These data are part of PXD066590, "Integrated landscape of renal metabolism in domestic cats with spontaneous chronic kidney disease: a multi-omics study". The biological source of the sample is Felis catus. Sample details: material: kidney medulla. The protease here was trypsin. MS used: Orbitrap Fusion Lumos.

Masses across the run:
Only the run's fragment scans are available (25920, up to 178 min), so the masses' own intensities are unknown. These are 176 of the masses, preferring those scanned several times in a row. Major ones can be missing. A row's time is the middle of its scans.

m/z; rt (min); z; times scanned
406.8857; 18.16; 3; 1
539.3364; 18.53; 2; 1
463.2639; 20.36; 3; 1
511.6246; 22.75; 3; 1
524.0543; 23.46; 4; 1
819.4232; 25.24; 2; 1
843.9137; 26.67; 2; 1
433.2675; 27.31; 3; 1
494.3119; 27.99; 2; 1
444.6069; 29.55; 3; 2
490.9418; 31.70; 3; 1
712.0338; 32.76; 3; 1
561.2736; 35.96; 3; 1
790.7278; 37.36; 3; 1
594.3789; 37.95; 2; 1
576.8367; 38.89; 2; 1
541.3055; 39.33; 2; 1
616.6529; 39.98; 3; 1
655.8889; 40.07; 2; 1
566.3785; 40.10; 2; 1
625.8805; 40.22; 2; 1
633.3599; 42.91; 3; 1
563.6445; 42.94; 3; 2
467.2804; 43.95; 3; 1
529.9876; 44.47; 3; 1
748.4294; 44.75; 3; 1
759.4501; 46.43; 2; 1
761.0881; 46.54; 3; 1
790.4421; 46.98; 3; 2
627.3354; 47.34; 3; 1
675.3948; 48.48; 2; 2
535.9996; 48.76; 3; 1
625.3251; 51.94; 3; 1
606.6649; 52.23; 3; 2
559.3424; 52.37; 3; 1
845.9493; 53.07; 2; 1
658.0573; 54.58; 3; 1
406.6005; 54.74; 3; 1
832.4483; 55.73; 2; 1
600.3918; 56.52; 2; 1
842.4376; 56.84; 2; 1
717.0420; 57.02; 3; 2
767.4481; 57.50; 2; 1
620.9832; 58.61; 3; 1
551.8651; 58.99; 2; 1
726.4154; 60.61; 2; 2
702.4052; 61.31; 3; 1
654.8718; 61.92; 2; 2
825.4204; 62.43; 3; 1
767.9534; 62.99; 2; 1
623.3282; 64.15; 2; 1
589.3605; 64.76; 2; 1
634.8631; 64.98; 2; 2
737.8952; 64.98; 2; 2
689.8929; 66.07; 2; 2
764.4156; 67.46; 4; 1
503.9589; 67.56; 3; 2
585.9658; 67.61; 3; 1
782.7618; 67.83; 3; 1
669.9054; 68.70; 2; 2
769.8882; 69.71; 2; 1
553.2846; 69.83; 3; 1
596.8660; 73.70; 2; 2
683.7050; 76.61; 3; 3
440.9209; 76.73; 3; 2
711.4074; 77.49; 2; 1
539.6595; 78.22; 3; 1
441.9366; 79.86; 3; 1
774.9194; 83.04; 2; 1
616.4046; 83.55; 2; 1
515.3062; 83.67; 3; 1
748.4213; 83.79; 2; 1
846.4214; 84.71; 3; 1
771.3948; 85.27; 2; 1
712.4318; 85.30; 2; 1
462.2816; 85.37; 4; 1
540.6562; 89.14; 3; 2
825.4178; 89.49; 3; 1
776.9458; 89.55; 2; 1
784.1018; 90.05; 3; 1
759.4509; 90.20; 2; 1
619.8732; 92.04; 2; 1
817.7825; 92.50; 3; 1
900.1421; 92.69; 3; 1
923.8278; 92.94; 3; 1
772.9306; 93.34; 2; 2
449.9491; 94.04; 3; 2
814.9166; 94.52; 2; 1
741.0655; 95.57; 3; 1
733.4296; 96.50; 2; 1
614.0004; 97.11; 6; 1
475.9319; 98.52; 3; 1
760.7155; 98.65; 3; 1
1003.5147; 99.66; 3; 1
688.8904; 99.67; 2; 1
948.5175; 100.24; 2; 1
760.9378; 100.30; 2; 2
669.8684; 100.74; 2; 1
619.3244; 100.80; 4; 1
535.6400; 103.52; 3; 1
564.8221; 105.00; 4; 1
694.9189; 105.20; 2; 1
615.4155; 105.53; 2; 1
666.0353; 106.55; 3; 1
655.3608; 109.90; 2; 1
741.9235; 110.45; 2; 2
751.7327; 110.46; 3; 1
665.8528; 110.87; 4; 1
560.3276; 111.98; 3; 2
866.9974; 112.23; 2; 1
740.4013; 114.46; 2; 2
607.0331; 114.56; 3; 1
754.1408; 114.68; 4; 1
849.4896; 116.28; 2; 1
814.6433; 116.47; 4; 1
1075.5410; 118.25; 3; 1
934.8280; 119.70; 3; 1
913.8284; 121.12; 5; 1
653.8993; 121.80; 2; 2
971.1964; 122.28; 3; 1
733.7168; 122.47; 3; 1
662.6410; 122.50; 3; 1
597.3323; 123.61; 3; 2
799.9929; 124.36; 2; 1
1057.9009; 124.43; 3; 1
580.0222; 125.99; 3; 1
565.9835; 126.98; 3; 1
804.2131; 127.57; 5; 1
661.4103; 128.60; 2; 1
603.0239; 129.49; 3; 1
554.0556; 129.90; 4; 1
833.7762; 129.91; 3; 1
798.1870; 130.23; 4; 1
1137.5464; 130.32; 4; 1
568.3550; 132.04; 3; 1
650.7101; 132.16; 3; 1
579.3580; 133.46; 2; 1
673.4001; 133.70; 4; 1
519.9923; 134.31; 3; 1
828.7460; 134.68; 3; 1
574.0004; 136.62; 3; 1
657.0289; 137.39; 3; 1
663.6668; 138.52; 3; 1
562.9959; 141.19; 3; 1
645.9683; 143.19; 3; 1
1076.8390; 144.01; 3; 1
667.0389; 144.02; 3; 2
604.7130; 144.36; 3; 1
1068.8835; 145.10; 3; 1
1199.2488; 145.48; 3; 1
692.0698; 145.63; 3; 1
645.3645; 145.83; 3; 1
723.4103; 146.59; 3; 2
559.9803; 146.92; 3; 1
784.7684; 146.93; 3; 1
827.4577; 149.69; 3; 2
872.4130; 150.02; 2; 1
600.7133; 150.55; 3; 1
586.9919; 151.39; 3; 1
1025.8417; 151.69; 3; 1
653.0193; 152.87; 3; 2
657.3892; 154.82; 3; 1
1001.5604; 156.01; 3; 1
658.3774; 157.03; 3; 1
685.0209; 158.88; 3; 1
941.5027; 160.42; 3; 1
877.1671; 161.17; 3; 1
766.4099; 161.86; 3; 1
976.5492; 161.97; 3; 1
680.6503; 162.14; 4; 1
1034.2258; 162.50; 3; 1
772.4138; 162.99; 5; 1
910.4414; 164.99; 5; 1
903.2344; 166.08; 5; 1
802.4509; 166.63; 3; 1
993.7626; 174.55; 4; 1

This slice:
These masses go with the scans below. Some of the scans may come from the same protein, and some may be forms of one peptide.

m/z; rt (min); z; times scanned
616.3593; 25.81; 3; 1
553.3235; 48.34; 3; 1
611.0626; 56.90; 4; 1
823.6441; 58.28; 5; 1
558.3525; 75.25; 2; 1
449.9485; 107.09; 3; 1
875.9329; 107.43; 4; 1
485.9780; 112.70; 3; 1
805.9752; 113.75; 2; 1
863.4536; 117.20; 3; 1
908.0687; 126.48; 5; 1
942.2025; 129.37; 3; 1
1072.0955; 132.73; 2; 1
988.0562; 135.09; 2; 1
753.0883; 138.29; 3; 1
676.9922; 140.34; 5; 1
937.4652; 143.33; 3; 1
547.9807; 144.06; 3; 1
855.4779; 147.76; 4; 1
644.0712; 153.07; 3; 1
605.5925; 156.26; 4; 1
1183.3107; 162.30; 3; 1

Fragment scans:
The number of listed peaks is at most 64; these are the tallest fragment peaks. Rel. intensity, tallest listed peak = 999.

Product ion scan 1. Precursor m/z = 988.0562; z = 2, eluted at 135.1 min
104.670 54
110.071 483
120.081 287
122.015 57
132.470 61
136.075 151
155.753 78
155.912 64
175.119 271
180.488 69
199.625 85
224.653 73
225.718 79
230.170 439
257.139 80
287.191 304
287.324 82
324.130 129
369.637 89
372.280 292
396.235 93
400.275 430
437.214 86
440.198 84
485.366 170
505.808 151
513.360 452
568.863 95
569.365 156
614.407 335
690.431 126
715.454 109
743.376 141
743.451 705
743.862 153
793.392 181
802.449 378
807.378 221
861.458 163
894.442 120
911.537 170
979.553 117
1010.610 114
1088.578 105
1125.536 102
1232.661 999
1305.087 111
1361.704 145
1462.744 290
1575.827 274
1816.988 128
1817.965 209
Marked peaks:
175.12: y(1)
1232.66: y(11)
1361.70: y(12)
1462.74: y(13)
1575.83: y(14)
287.19: b(1)
400.28: b(2)
513.36: b(3)
614.41: b(4)
743.45: b(5)
911.54: b(7)
1010.61: b(8)
372.28: a(2)
485.37: a(3)
715.45: a(5)
136.08: Imm-Y
230.17: intact tag
Candidate sequences:
1. (+229.16)-GLLTEPAVNSYLLAER, 0.99
Source protein: Protein-glutamine gamma-glutamyltransferase 2 (TGM2, A0ABI7XZM1)

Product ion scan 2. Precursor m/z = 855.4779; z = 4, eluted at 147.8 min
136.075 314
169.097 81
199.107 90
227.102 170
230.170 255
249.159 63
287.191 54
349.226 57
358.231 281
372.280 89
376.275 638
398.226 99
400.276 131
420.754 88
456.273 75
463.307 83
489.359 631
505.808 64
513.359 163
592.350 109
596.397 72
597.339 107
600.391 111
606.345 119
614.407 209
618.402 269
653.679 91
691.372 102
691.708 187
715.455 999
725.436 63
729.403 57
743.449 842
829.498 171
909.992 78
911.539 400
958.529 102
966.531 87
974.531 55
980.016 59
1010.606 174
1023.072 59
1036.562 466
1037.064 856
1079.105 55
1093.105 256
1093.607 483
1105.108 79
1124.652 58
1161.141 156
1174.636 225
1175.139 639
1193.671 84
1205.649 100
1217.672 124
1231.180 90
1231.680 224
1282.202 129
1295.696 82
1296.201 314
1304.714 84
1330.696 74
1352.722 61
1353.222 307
Relative to scan 1, this peptide measures about 1443.78 Da heavier. Recurring here: scan 1's b(1), b(2), b(3), b(4), b(5), b(7) and b(8).
Marked peaks:
376.28: y(1)
489.36: y(2)
618.40: y(3)
715.46: y(4)
358.23: y(4)(2+)
829.50: y(5)
909.99: y(13)(2+)
966.53: y(14)(2+)
1023.07: y(15)(2+)
287.19: b(1)
400.28: b(2)
513.36: b(3)
614.41: b(4)
743.45: b(5)
911.54: b(7)
1010.61: b(8)
1124.65: b(9)
1036.56: b(17)(2+)
1093.11: b(18)(2+)
1174.64: b(19)(2+)
1231.18: b(20)(2+)
1295.70: b(21)(2+)
1352.72: b(22)(2+)
600.39: y(3)-H2O
349.23: y(4)-H2O(2+)
596.40: b(4)-H2O
725.44: b(5)-H2O
1193.67: b(10)-H2O
372.28: a(2)
169.10: internal-PA
199.11: internal-EP-CO
227.10: internal-EP
136.08: Imm-Y
230.17: intact tag
1037.06: b(17)(2+) M+1
1093.61: b(18)(2+) M+1
1231.68: b(20)(2+) M+1
Candidate sequences:
1. (+229.16)-GLLTEPAVNSYLLAERDIYLENPEIK(+229.16), 0.99
Source protein: Protein-glutamine gamma-glutamyltransferase 2 (TGM2, A0ABI7XZM1)

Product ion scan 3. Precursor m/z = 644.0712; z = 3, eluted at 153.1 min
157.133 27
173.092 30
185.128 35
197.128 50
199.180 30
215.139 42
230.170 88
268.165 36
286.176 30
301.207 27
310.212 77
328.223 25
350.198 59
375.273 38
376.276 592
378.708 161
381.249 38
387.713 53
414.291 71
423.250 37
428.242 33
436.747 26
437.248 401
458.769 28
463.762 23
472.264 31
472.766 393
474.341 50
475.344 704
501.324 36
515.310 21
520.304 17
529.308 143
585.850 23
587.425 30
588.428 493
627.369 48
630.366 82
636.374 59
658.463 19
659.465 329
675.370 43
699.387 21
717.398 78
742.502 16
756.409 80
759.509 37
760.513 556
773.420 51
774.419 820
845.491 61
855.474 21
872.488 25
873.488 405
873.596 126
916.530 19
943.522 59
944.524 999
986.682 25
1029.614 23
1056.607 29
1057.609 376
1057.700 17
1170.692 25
Marked peaks:
376.28: y(1)
475.34: y(2)
588.43: y(3)
659.47: y(4)
760.51: y(5)
873.60: y(6)
986.68: y(7)
301.21: b(1)
414.29: b(2)
501.32: b(3)
630.37: b(4)
717.40: b(5)
774.42: b(6)
873.49: b(7)
944.52: b(8)
1057.61: b(9)
1170.69: b(10)
742.50: y(5)-H2O
699.39: b(5)-H2O
756.41: b(6)-H2O
855.47: b(7)-H2O
845.49: a(7)
916.53: a(8)
1029.61: a(9)
157.13: internal-AL-CO
173.09: internal-TA
185.13: internal-AL
197.13: internal-IT-H2O
215.14: internal-IT
268.17: internal-ITA-H2O
286.18: internal-ITA
310.21: internal-LIT-H2O
328.22: internal-LIT
230.17: intact tag
Candidate sequences:
1. (+229.16)-AISESGVALITALVK(+229.16), 0.99
Source protein: Carboxylic ester hydrolase (CES-K1, Q766D7)

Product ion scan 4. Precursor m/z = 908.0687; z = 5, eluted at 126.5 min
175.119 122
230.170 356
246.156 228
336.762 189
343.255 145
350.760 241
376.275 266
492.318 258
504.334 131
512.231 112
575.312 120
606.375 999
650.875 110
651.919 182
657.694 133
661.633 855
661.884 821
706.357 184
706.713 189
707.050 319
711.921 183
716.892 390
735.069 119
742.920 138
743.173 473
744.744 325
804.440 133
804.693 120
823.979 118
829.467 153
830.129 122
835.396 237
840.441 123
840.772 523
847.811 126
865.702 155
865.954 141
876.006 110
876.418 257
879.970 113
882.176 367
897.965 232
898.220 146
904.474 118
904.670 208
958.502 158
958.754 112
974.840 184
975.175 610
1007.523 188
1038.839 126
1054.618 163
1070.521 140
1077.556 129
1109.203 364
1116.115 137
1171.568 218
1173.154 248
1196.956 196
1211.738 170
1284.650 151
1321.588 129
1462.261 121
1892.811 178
Marked peaks:
175.12: y(1)
246.16: y(2)
575.31: y(5)
706.36: y(6)
835.40: y(7)
1321.59: y(11)
1892.81: y(16)
1109.20: y(27)(3+)
343.26: b(1)
350.76: b(2)(2+)
492.32: b(5)(2+)
1211.74: b(7)
606.38: b(7)(2+)
1054.62: b(13)(2+)
882.18: b(18)(3+)
1196.96: b(26)(3+)
904.47: p-H2O(5+)
904.67: p-NH3(5+)
230.17: intact tag
Candidate sequences:
1. (+229.16)-LK(+229.16)PGEIDPN(+0.98)PETK(+229.16)PARPDPIDMDEDELEMLSEAR, 0.25
2. (+229.16)-LK(+229.16)PGEIDPNPETK(+229.16)PAR(+0.98)PDPIDMDEDELEMLSEAR, 0.10
Source protein: Cell division cycle 5 like (CDC5L, A0ABI7YMY0), if the peptide is right

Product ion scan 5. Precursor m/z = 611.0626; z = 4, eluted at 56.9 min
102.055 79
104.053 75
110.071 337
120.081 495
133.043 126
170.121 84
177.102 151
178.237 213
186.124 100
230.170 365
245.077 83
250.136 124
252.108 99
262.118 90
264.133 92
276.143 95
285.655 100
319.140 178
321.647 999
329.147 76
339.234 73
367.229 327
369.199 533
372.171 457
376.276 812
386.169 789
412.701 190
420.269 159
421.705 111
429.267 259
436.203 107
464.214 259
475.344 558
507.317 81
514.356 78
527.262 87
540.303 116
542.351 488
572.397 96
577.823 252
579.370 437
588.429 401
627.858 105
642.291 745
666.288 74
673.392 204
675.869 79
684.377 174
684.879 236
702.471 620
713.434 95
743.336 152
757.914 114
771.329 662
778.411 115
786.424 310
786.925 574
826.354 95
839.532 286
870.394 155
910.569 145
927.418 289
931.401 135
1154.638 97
Marked peaks:
376.28: y(1)
475.34: y(2)
588.43: y(3)
702.47: y(4)
839.53: y(5)
420.27: y(5)(2+)
910.57: y(6)
1154.64: y(8)
577.82: y(8)(2+)
684.38: y(10)(2+)
757.91: y(11)(2+)
786.42: y(12)(2+)
367.23: b(1)
527.26: b(2)
264.13: b(2)(2+)
642.29: b(3)
321.65: b(3)(2+)
771.33: b(4)
386.17: b(4)(2+)
870.39: b(5)
927.42: b(6)
464.21: b(6)(2+)
675.87: y(10)-NH3(2+)
339.23: a(1)
743.34: a(4)
245.08: internal-DE
252.11: internal-HN
262.12: internal-FN
319.14: internal-GFN
329.15: internal-NVD
102.06: Imm-E
110.07: Imm-H
120.08: Imm-F
133.04: Imm-C(cam)
230.17: intact tag
684.88: y(10)(2+) M+1
786.93: y(12)(2+) M+1
Candidate sequences:
1. (+229.16)-HC(+57.02)DEVGFNVDEAHNIVK(+229.16), 0.99
Source protein: Dynein light chain Tctex-type 3 (DYNLT3, A0ABI7VVF4)

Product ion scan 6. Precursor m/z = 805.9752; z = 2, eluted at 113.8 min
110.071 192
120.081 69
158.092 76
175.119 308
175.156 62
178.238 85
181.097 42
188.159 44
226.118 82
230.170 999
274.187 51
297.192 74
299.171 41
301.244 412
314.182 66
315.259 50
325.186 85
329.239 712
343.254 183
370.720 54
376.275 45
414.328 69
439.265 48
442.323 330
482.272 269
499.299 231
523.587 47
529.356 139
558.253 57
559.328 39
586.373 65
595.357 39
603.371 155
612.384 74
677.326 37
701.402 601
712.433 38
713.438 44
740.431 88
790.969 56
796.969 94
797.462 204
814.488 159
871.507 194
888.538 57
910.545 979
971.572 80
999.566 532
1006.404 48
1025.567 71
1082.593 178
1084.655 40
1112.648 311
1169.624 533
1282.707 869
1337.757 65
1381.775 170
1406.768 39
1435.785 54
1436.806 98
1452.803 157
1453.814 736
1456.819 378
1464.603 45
Marked peaks:
175.12: y(1)
274.19: y(2)
499.30: y(5)
612.38: y(6)
740.43: y(7)
370.72: y(7)(2+)
797.46: y(8)
910.55: y(9)
1025.57: y(10)
1082.59: y(11)
1169.62: y(12)
1282.71: y(13)
329.24: b(1)
442.32: b(2)
529.36: b(3)
586.37: b(4)
701.40: b(5)
814.49: b(6)
871.51: b(7)
999.57: b(8)
1112.65: b(9)
1337.76: b(12)
158.09: y(1)-NH3
314.18: y(3)-NH3
482.27: y(5)-NH3
595.36: y(6)-NH3
301.24: a(1)
414.33: a(2)
971.57: a(8)
1084.66: a(9)
796.97: p-H2O(2+)
226.12: internal-PAG
299.17: internal-LGQ
325.19: internal-PAGV
230.17: intact tag
Candidate sequences:
1. (+229.16)-VLSGDLGQLPAGVR, 0.99
Source protein: phosphoenolpyruvate carboxykinase (GTP) (PCK2, A0ABI7ZXR9)

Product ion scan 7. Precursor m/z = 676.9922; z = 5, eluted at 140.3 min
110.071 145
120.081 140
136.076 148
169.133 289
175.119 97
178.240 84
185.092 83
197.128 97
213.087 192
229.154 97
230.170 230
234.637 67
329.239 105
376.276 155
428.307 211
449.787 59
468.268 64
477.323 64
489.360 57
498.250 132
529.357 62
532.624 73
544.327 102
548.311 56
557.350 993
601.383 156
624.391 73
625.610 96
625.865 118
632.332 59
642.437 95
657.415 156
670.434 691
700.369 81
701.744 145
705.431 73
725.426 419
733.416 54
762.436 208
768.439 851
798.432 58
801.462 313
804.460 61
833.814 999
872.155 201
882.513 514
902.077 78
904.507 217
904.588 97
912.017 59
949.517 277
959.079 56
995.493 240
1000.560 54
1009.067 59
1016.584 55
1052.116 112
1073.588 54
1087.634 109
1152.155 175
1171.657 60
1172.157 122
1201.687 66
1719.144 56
Marked peaks:
175.12: y(1)
468.27: y(4)
234.64: y(4)(2+)
601.38: y(14)(3+)
959.08: y(15)(2+)
1052.12: y(17)(2+)
701.74: y(17)(3+)
1087.63: y(18)(2+)
725.43: y(18)(3+)
1152.16: y(19)(2+)
768.44: y(19)(3+)
1201.69: y(20)(2+)
801.46: y(20)(3+)
833.81: y(21)(3+)
872.16: y(22)(3+)
904.51: y(23)(3+)
329.24: b(1)
428.31: b(2)
557.35: b(3)
670.43: b(4)
882.51: b(6)
529.36: a(3)
642.44: a(4)
169.13: internal-PV-CO
185.09: internal-PD-CO
197.13: internal-PV
213.09: internal-PD
544.33: internal-DAK(+229.16)
110.07: Imm-H
230.17: intact tag
Candidate sequences:
1. (+229.16)-VVEIPDPVEAGEDAK(+229.16)VRVDLLPLHVGR, 0.99
Source protein: Protein-glutamine gamma-glutamyltransferase 2 (TGM2, A0ABI7XZM1)

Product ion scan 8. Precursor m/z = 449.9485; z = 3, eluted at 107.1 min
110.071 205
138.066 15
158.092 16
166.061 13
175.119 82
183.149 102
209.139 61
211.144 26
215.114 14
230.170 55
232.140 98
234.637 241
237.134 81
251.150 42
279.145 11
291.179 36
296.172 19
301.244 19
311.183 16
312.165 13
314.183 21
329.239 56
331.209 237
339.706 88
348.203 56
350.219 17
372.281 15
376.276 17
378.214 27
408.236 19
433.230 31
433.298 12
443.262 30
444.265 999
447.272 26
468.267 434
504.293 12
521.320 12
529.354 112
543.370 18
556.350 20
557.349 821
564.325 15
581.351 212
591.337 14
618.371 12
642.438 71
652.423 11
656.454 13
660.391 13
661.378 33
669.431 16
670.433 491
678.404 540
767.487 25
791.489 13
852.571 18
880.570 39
Relative to scan 7, the neutral mass is about 2033.10 Da lighter. Shared peaks include scan 7's b(1), y(1), y(4) and y(4)(2+).
Marked peaks:
175.12: y(1)
232.14: y(2)
331.21: y(3)
468.27: y(4)
234.64: y(4)(2+)
581.35: y(5)
291.18: y(5)(2+)
678.40: y(6)
339.71: y(6)(2+)
791.49: y(7)
329.24: b(1)
444.27: b(2)
557.35: b(3)
670.43: b(4)
767.49: b(5)
880.57: b(6)
158.09: y(1)-NH3
215.11: y(2)-NH3
314.18: y(3)-NH3
564.33: y(5)-NH3
661.38: y(6)-NH3
652.42: b(4)-H2O
301.24: a(1)
529.35: a(3)
642.44: a(4)
852.57: a(6)
183.15: internal-LP-CO
209.14: internal-HV-CO
211.14: internal-LP
237.13: internal-HV
251.15: internal-LH
348.20: internal-PLH
350.22: internal-LHV
447.27: internal-PLHV
504.29: internal-PLHVG
110.07: Imm-H
230.17: intact tag
Candidate sequences:
1. (+229.16)-VDLLPLHVGR, 0.99
Source protein: Protein-glutamine gamma-glutamyltransferase 2 (TGM2, A0ABI7XZM1)

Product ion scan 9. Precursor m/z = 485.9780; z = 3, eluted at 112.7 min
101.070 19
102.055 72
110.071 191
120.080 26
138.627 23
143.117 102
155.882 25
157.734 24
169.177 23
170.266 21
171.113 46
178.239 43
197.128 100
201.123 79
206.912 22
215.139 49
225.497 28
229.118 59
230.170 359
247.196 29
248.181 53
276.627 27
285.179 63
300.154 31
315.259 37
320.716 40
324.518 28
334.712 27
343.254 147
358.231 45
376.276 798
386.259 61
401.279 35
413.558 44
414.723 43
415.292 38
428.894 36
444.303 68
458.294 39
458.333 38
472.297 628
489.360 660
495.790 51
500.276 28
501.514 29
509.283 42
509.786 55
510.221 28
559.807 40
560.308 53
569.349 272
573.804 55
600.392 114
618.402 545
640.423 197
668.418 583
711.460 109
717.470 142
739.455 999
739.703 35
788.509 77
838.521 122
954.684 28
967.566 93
Marked peaks:
376.28: y(1)
489.36: y(2)
618.40: y(3)
717.47: y(4)
788.51: y(5)
343.25: b(1)
472.30: b(2)
569.35: b(3)
668.42: b(4)
739.46: b(5)
838.52: b(6)
967.57: b(7)
600.39: y(3)-H2O
315.26: a(1)
444.30: a(2)
640.42: a(4)
711.46: a(5)
143.12: internal-VA-CO
171.11: internal-VA
197.13: internal-PV
201.12: internal-VE-CO
229.12: internal-VE
300.15: internal-AVE
102.06: Imm-E
230.17: intact tag
Candidate sequences:
1. (+229.16)-LEPVAVELK(+229.16), 0.99
Source protein: Phosphoglycerate kinase (PGK1, A0ABI7VS79)

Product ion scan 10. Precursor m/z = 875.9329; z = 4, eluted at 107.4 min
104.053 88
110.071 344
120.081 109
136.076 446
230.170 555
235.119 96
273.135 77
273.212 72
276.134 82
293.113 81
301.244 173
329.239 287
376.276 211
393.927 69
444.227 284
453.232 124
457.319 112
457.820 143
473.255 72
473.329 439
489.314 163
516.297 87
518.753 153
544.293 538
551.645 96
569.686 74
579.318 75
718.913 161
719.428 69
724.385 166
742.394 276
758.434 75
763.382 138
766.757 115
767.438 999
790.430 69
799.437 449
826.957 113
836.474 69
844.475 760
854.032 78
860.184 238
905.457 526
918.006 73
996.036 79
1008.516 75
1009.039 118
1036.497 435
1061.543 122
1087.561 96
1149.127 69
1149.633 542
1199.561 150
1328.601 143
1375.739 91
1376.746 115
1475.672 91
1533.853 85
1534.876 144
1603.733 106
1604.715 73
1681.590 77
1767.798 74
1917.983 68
Marked peaks:
376.28: y(1)
473.33: y(2)
489.31: y(4)(2+)
799.44: y(10)(2+)
473.26: b(3)
544.29: b(4)
742.39: b(6)
905.46: b(7)
1036.50: b(8)
1199.56: b(9)
1328.60: b(10)
1475.67: b(11)
1603.73: b(12)
457.32: y(4)-CH4SO(2+)
767.44: y(10)-CH4SO(2+)
790.43: y(10)-H2O(2+)
724.39: b(6)-H2O
516.30: a(4)
104.05: Imm-M
110.07: Imm-H
120.08: Imm-F
136.08: Imm-Y
230.17: intact tag
Candidate sequences:
1. (+229.16)-DAGAPTYMYEFQYHPSFSSDM(+15.99)K(+229.16)PK(+229.16), 0.99
Source protein: Carboxylic ester hydrolase (CES-K1, Q766D7)

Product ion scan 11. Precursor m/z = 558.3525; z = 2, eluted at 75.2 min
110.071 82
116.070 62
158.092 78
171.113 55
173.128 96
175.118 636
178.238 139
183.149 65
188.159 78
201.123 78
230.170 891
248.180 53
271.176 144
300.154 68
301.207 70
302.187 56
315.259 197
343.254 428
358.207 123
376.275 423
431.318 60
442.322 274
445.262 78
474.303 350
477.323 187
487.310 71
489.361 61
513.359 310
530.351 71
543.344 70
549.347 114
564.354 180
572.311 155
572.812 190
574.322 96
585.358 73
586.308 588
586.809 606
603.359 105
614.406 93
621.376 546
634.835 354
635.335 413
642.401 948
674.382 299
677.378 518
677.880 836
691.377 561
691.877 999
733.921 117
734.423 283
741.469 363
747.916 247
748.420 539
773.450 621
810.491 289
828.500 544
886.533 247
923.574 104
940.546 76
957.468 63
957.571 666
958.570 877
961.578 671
Marked peaks:
175.12: y(1)
474.30: y(4)
674.38: y(6)
773.45: y(7)
343.25: b(1)
442.32: b(2)
513.36: b(3)
642.40: b(4)
741.47: b(5)
828.50: b(6)
158.09: y(1)-NH3
271.18: y(2)-NH3
358.21: y(3)-NH3
810.49: b(6)-H2O
923.57: b(7)-H2O
315.26: a(1)
614.41: a(4)
549.35: p-H2O(2+)
300.15: internal-VAE
230.17: intact tag
Candidate sequences:
1. (+229.16)-LVAEVSLR, 0.99
Source protein: Protein-glutamine gamma-glutamyltransferase 2 (TGM2, A0ABI7XZM1)

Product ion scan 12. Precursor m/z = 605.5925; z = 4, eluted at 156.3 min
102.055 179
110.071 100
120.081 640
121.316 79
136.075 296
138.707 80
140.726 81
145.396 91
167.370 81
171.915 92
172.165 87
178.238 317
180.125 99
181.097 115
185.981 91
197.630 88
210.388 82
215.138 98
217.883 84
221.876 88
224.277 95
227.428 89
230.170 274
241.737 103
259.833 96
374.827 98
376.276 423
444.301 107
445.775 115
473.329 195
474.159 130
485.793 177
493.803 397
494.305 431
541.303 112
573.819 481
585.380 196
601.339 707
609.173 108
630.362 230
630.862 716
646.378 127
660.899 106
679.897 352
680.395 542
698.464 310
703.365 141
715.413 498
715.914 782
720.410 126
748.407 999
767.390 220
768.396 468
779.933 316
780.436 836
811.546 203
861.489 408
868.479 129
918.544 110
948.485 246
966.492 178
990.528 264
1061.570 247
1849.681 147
Marked peaks:
376.28: y(1)
473.33: y(2)
493.80: y(6)(2+)
573.82: y(7)(2+)
630.36: y(8)(2+)
679.90: y(9)(2+)
715.41: y(10)(2+)
779.93: y(11)(2+)
601.34: b(3)
748.41: b(4)
861.49: b(5)
990.53: b(6)
1061.57: b(7)
180.13: y(1)-NH3(2+)
444.30: a(2)
720.41: a(4)
102.06: Imm-E
120.08: Imm-F
136.08: Imm-Y
230.17: intact tag
494.31: y(6)(2+) M+1
680.40: y(9)(2+) M+1
715.91: y(10)(2+) M+1
Candidate sequences:
1. (+229.16)-IEEFLEAVLC(+57.02)PPRYPK(+229.16), 0.99
Source protein: Chloride intracellular channel protein (CLIC1, A0ABI7Y7D5)

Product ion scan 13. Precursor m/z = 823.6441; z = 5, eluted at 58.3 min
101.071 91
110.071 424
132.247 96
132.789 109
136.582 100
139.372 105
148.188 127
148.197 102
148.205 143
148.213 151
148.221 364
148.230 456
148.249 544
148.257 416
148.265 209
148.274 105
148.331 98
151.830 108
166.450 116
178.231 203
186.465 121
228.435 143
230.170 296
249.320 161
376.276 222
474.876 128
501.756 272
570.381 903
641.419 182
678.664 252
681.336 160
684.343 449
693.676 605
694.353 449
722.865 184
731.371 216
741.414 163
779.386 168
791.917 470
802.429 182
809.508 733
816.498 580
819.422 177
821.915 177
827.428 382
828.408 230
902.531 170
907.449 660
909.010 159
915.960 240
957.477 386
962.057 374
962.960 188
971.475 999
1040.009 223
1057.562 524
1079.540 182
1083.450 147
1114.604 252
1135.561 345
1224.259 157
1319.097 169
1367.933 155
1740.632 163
Marked peaks:
376.28: y(1)
570.38: y(3)
641.42: y(4)
809.51: y(6)
816.50: y(12)(2+)
962.06: y(14)(2+)
501.76: b(7)(2+)
694.35: b(11)(2+)
722.87: b(12)(2+)
821.92: b(14)(2+)
907.45: b(16)(2+)
971.48: b(17)(2+)
1040.01: b(18)(2+)
693.68: b(18)(3+)
731.37: b(19)(3+)
828.41: b(21)(3+)
741.41: b(5)-NH3
962.96: b(17)-NH3(2+)
101.07: Imm-Q
110.07: Imm-H
230.17: intact tag
Candidate sequences:
1. (+229.16)-GSIDREDGSLQGPTGNQHIYQPVGK(+229.16)PDPAAPPK(+229.16), 0.90
Source protein: Focal adhesion kinase 1 (PTK2, A0ABI7WG58)

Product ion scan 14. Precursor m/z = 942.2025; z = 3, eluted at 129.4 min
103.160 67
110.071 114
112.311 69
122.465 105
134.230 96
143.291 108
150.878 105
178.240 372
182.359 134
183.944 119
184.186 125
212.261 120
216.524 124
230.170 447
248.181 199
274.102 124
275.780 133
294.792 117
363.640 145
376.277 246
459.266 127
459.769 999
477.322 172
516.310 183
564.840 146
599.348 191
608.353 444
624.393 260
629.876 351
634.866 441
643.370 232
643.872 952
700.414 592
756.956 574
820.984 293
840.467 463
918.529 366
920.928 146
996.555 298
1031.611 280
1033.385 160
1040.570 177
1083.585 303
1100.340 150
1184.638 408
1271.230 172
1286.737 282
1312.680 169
Marked peaks:
376.28: y(1)
477.32: y(2)
624.39: y(3)
840.47: y(5)
996.56: y(7)
1083.59: y(8)
1184.64: y(9)
918.53: b(4)
459.77: b(4)(2+)
1031.61: b(5)
516.31: b(5)(2+)
564.84: b(6)(2+)
608.35: b(7)(2+)
1286.74: b(8)
643.87: b(8)(2+)
700.41: b(9)(2+)
756.96: b(10)(2+)
820.98: b(11)(2+)
599.35: b(7)-H2O(2+)
634.87: b(8)-H2O(2+)
230.17: intact tag
Candidate sequences:
1. (+229.16)-K(+229.16)ESDLPSAILQTSGVSEFTK(+229.16), 0.99
Source protein: Cell division cycle 5 like (CDC5L, A0ABI7YMY0)

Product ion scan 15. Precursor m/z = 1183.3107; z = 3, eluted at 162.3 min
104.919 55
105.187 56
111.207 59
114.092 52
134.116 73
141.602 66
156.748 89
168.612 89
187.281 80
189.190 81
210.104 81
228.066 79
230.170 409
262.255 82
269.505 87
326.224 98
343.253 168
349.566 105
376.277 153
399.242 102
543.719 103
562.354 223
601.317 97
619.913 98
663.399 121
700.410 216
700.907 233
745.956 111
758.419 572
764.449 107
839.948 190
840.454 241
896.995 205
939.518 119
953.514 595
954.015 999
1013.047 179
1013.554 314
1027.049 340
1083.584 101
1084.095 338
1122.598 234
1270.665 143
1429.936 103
Marked peaks:
376.28: y(1)
562.35: y(2)
663.40: y(3)
764.45: y(4)
1122.60: y(8)
343.25: b(1)
700.41: b(4)
700.91: b(8)(2+)
758.42: b(9)(2+)
839.95: b(10)(2+)
953.51: b(12)(2+)
1027.05: b(13)(2+)
1083.58: b(14)(2+)
230.17: intact tag
840.45: b(10)(2+) M+1
954.02: b(12)(2+) M+1
Candidate sequences:
1. (+229.16)-ILEDVK(+229.16)EDDYLNFILFSGDVTTWK(+229.16), 0.99
Source protein: Inter-alpha-trypsin inhibitor heavy chain H3 (ITIH3, A0ABI8ADJ3)

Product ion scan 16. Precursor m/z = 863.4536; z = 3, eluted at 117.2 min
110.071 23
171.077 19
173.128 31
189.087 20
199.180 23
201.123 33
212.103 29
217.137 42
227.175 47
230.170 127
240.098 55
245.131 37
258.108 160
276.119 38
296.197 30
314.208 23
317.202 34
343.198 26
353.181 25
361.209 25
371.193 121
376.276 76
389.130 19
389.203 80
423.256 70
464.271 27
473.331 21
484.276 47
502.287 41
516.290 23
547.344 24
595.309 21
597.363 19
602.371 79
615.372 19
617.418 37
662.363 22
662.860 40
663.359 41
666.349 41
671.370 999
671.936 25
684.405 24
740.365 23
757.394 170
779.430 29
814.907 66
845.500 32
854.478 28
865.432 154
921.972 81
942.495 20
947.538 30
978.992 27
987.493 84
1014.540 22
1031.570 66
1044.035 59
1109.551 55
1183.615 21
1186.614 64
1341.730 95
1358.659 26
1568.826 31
Marked peaks:
376.28: y(1)
602.37: y(3)
845.50: y(5)
423.26: y(5)(2+)
1031.57: y(7)
516.29: y(7)(2+)
1341.73: y(10)
671.37: y(10)(2+)
757.39: y(12)(2+)
814.91: y(13)(2+)
865.43: y(14)(2+)
921.97: y(15)(2+)
987.49: y(16)(2+)
1044.04: y(17)(2+)
189.09: b(2)
276.12: b(3)
389.20: b(4)
502.29: b(5)
615.37: b(6)
1014.54: y(7)-NH3
662.36: y(10)-H2O(2+)
662.86: y(10)-NH3(2+)
171.08: b(2)-H2O
258.11: b(3)-H2O
371.19: b(4)-H2O
484.28: b(5)-H2O
597.36: b(6)-H2O
361.21: a(4)
173.13: internal-SI-CO
199.18: internal-II-CO
201.12: internal-SI
212.10: internal-PN
217.14: internal-IM-CO
227.18: internal-II
245.13: internal-IM
296.20: internal-SII-H2O
314.21: internal-SII
389.13: internal-TDGD
230.17: intact tag
663.36: y(10)-NH3(2+) M+1
Candidate sequences:
1. STSIIIMLTDGDPNVGESRPEK(+229.16), 0.99
Source protein: Inter-alpha-trypsin inhibitor heavy chain H3 (ITIH3, A0ABI8ADJ3)

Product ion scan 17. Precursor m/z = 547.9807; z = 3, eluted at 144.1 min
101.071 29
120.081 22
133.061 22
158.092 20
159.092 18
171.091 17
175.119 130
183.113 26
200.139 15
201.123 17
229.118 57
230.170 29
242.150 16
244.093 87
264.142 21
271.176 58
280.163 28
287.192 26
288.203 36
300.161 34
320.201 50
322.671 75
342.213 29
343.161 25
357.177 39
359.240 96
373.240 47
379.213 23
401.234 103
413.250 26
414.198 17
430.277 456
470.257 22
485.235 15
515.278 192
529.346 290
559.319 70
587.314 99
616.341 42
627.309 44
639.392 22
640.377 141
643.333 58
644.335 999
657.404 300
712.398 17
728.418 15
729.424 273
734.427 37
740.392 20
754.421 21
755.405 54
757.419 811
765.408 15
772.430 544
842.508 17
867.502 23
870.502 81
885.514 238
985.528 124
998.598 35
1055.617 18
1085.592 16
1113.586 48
Marked peaks:
175.12: y(1)
288.20: y(2)
359.24: y(3)
430.28: y(4)
529.35: y(5)
657.40: y(6)
772.43: y(7)
885.51: y(8)
998.60: y(9)
1055.62: y(10)
287.19: b(1)
401.23: b(2)
587.31: b(3)
644.34: b(4)
757.42: b(5)
870.50: b(6)
985.53: b(7)
1113.59: b(8)
158.09: y(1)-NH3
271.18: y(2)-NH3
342.21: y(3)-NH3
413.25: y(4)-NH3
640.38: y(6)-NH3
754.42: y(7)-H2O
755.41: y(7)-NH3
867.50: y(8)-H2O
627.31: b(4)-NH3
740.39: b(5)-NH3
373.24: a(2)
559.32: a(3)
616.34: a(4)
729.42: a(5)
842.51: a(6)
1085.59: a(8)
201.12: internal-LD-CO
229.12: internal-LD
242.15: internal-VAA
244.09: internal-DQ
343.16: internal-DQV
357.18: internal-LDQ
414.20: internal-DQVA
470.26: internal-LLDQ
101.07: Imm-Q
159.09: Imm-W
230.17: intact tag
Candidate sequences:
1. (+229.16)-GNWGLLDQVAALR, 0.99
Source protein: Carboxylic ester hydrolase (CES-K1, Q766D7)

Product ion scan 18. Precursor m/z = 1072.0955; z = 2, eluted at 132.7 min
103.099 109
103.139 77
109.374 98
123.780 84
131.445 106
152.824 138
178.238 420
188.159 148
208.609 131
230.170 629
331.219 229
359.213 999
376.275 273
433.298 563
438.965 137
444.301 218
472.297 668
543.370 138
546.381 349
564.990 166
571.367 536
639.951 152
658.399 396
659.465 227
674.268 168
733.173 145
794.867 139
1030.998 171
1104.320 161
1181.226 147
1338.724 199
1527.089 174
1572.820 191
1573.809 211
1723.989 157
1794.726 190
Marked peaks:
376.28: y(1)
433.30: y(2)
546.38: y(3)
659.47: y(4)
1338.72: y(12)
1572.82: y(14)
359.21: b(1)
472.30: b(2)
571.37: b(3)
658.40: b(4)
331.22: a(1)
444.30: a(2)
543.37: a(3)
230.17: intact tag
Candidate sequences:
1. (+229.16)-EIVSFGSGYGGNSLLGK(+229.16), 0.99
Source protein: phosphoenolpyruvate carboxykinase (GTP) (PCK2, A0ABI7ZXR9)

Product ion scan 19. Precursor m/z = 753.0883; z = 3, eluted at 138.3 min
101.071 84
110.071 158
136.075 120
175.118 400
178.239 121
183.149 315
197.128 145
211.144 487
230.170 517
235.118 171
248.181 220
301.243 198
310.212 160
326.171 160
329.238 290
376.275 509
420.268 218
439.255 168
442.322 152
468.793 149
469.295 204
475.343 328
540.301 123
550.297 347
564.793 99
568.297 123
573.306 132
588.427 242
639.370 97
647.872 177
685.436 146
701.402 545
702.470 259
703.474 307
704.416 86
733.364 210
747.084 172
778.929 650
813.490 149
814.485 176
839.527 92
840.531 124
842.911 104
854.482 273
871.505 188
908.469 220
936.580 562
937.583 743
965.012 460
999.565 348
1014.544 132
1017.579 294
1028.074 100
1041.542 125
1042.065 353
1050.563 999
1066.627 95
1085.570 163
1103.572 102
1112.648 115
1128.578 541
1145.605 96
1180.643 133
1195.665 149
Relative to scan 6, this peptide measures about 646.31 Da heavier. The peaks in common include that scan's b(1), b(2), b(5), b(6), b(7), b(8), b(9) and y(1). Shifted by that mass: scan 6's y(5) to 1145.61 (y(10) here).
Marked peaks:
175.12: y(1)
550.30: y(4)
1145.61: y(10)
573.31: y(10)(2+)
778.93: y(14)(2+)
908.47: y(17)(2+)
965.01: y(18)(2+)
329.24: b(1)
442.32: b(2)
701.40: b(5)
814.49: b(6)
871.51: b(7)
999.57: b(8)
1112.65: b(9)
854.48: b(15)(2+)
1042.07: b(18)(2+)
1128.58: y(10)-NH3
564.79: y(10)-NH3(2+)
301.24: a(1)
747.08: p-H2O(3+)
101.07: Imm-Q
230.17: intact tag
Candidate sequences:
1. (+229.16)-VLSGDLGQLPAGVRDFVER, 0.99
Source protein: phosphoenolpyruvate carboxykinase (GTP) (PCK2, A0ABI7ZXR9)

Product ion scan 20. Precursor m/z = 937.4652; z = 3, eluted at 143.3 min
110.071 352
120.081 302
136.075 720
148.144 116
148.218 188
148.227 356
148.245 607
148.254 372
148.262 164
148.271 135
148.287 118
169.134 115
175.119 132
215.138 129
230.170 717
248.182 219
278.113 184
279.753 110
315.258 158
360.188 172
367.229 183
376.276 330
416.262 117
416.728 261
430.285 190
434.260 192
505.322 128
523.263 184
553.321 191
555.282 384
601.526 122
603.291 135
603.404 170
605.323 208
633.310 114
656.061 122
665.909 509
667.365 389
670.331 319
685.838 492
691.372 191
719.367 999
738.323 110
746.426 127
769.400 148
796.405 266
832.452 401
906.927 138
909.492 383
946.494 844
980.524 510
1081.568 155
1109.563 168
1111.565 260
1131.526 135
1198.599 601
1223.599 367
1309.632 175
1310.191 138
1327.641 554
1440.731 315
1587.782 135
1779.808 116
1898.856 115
Marked peaks:
175.12: y(1)
416.26: y(4)
553.32: y(5)
667.37: y(6)
796.41: y(7)
909.49: y(8)
980.52: y(9)
1111.57: y(10)
1198.60: y(11)
1327.64: y(12)
1440.73: y(13)
1587.78: y(14)
434.26: b(2)
605.32: b(4)
719.37: b(5)
832.45: b(6)
946.49: b(7)
1109.56: b(8)
1223.60: b(9)
1309.63: y(12)-H2O
691.37: a(5)
1081.57: a(8)
278.11: internal-NY
110.07: Imm-H
120.08: Imm-F
136.08: Imm-Y
230.17: intact tag
Candidate sequences:
1. (+229.16)-GFGNNLNYNFLESMALENHGLAR, 0.99
Source protein: Inter-alpha-trypsin inhibitor heavy chain H3 (ITIH3, A0ABI8ADJ3)

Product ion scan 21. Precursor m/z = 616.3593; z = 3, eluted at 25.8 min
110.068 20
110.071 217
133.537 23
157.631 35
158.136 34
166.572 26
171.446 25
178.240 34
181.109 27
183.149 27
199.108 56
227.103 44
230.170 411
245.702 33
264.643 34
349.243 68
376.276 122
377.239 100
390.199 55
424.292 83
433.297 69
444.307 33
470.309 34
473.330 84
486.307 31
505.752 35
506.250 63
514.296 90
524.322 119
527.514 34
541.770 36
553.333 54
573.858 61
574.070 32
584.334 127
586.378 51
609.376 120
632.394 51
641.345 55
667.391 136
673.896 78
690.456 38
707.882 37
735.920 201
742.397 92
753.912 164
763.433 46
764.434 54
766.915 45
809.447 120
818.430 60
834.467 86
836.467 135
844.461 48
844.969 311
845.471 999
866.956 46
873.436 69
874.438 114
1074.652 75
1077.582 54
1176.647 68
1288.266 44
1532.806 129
Marked peaks:
376.28: y(1)
433.30: y(2)
424.29: y(4)(2+)
553.33: y(6)(2+)
667.39: y(8)(2+)
735.92: y(9)(2+)
377.24: b(1)
514.30: b(2)
707.88: b(8)(2+)
349.24: a(1)
486.31: a(2)
110.07: Imm-H
230.17: intact tag
Candidate sequences:
1. (+229.16)-FHVEEEGK(+229.16)GK(+229.16), 0.99
Source protein: Phosphoglycerate kinase (PGK1, A0ABI7VS79)

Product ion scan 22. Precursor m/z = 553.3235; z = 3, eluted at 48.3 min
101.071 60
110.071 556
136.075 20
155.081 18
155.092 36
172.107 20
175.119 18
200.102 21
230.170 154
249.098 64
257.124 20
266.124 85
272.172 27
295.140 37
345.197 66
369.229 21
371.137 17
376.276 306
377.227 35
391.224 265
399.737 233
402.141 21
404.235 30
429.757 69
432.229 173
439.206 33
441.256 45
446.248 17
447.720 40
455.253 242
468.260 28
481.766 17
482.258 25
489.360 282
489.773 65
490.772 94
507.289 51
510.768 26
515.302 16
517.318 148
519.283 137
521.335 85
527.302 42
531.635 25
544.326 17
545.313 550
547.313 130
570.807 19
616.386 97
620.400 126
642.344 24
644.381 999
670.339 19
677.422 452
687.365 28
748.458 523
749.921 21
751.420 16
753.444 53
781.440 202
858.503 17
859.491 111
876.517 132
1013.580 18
Marked peaks: -
Candidate sequences: no reliable match

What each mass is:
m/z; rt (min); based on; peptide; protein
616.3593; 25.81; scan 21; (+229.16)-FHVEEEGK(+229.16)GK(+229.16); PGK1
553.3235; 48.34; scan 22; not assigned; -
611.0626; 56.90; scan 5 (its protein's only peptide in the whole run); (+229.16)-HC(+57.02)DEVGFNVDEAHNIVK(+229.16); DYNLT3 (rests on one peptide)
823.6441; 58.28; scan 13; (+229.16)-GSIDREDGSLQGPTGNQHIYQPVGK(+229.16)PDPAAPPK(+229.16); PTK2
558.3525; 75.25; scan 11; (+229.16)-LVAEVSLR; TGM2
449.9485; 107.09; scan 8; (+229.16)-VDLLPLHVGR; TGM2
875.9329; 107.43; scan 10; (+229.16)-DAGAPTYMYEFQYHPSFSSDM(+15.99)K(+229.16)PK(+229.16); CES-K1
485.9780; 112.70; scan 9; (+229.16)-LEPVAVELK(+229.16); PGK1
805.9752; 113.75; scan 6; (+229.16)-VLSGDLGQLPAGVR; PCK2
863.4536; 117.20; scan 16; STSIIIMLTDGDPNVGESRPEK(+229.16); ITIH3
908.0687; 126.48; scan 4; (+229.16)-LK(+229.16)PGEIDPN(+0.98)PETK(+229.16)PARPDPIDMDEDELEMLSEAR (only a guess); CDC5L, if the peptide is right
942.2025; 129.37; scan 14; (+229.16)-K(+229.16)ESDLPSAILQTSGVSEFTK(+229.16); CDC5L
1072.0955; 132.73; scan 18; (+229.16)-EIVSFGSGYGGNSLLGK(+229.16); PCK2
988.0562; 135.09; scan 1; (+229.16)-GLLTEPAVNSYLLAER; TGM2
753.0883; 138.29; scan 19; (+229.16)-VLSGDLGQLPAGVRDFVER; PCK2
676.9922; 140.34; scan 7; (+229.16)-VVEIPDPVEAGEDAK(+229.16)VRVDLLPLHVGR; TGM2
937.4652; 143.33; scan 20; (+229.16)-GFGNNLNYNFLESMALENHGLAR; ITIH3
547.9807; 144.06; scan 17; (+229.16)-GNWGLLDQVAALR; CES-K1
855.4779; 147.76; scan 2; (+229.16)-GLLTEPAVNSYLLAERDIYLENPEIK(+229.16); TGM2
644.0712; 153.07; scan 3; (+229.16)-AISESGVALITALVK(+229.16); CES-K1
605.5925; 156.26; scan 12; (+229.16)-IEEFLEAVLC(+57.02)PPRYPK(+229.16); CLIC1
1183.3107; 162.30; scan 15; (+229.16)-ILEDVK(+229.16)EDDYLNFILFSGDVTTWK(+229.16); ITIH3

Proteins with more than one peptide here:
- Scans 1, 2, 7, 8 and 11: 5 peptides of Protein-glutamine gamma-glutamyltransferase 2 (TGM2, A0ABI7XZM1). These scans cover residues 668-693, 706-713 and 738-764 of its 790 residues.
- Scans 3, 10 and 17: 3 peptides of Carboxylic ester hydrolase (CES-K1, Q766D7). These scans cover residues 188-200, 244-258 and 438-461 of its 566 residues.
- Scans 6, 18 and 19: 3 peptides of phosphoenolpyruvate carboxykinase (GTP) (PCK2, A0ABI7ZXR9). These scans cover residues 32-50 and 245-261 of its 640 residues.
- Scans 9 and 21: 2 peptides of Phosphoglycerate kinase (PGK1, A0ABI7VS79). These scans cover residues 78-86 and 124-133 of its 417 residues.
- Scans 15, 16 and 20: 3 peptides of Inter-alpha-trypsin inhibitor heavy chain H3 (ITIH3, A0ABI8ADJ3). These scans cover residues 303-326, 379-400 and 419-441 of its 884 residues.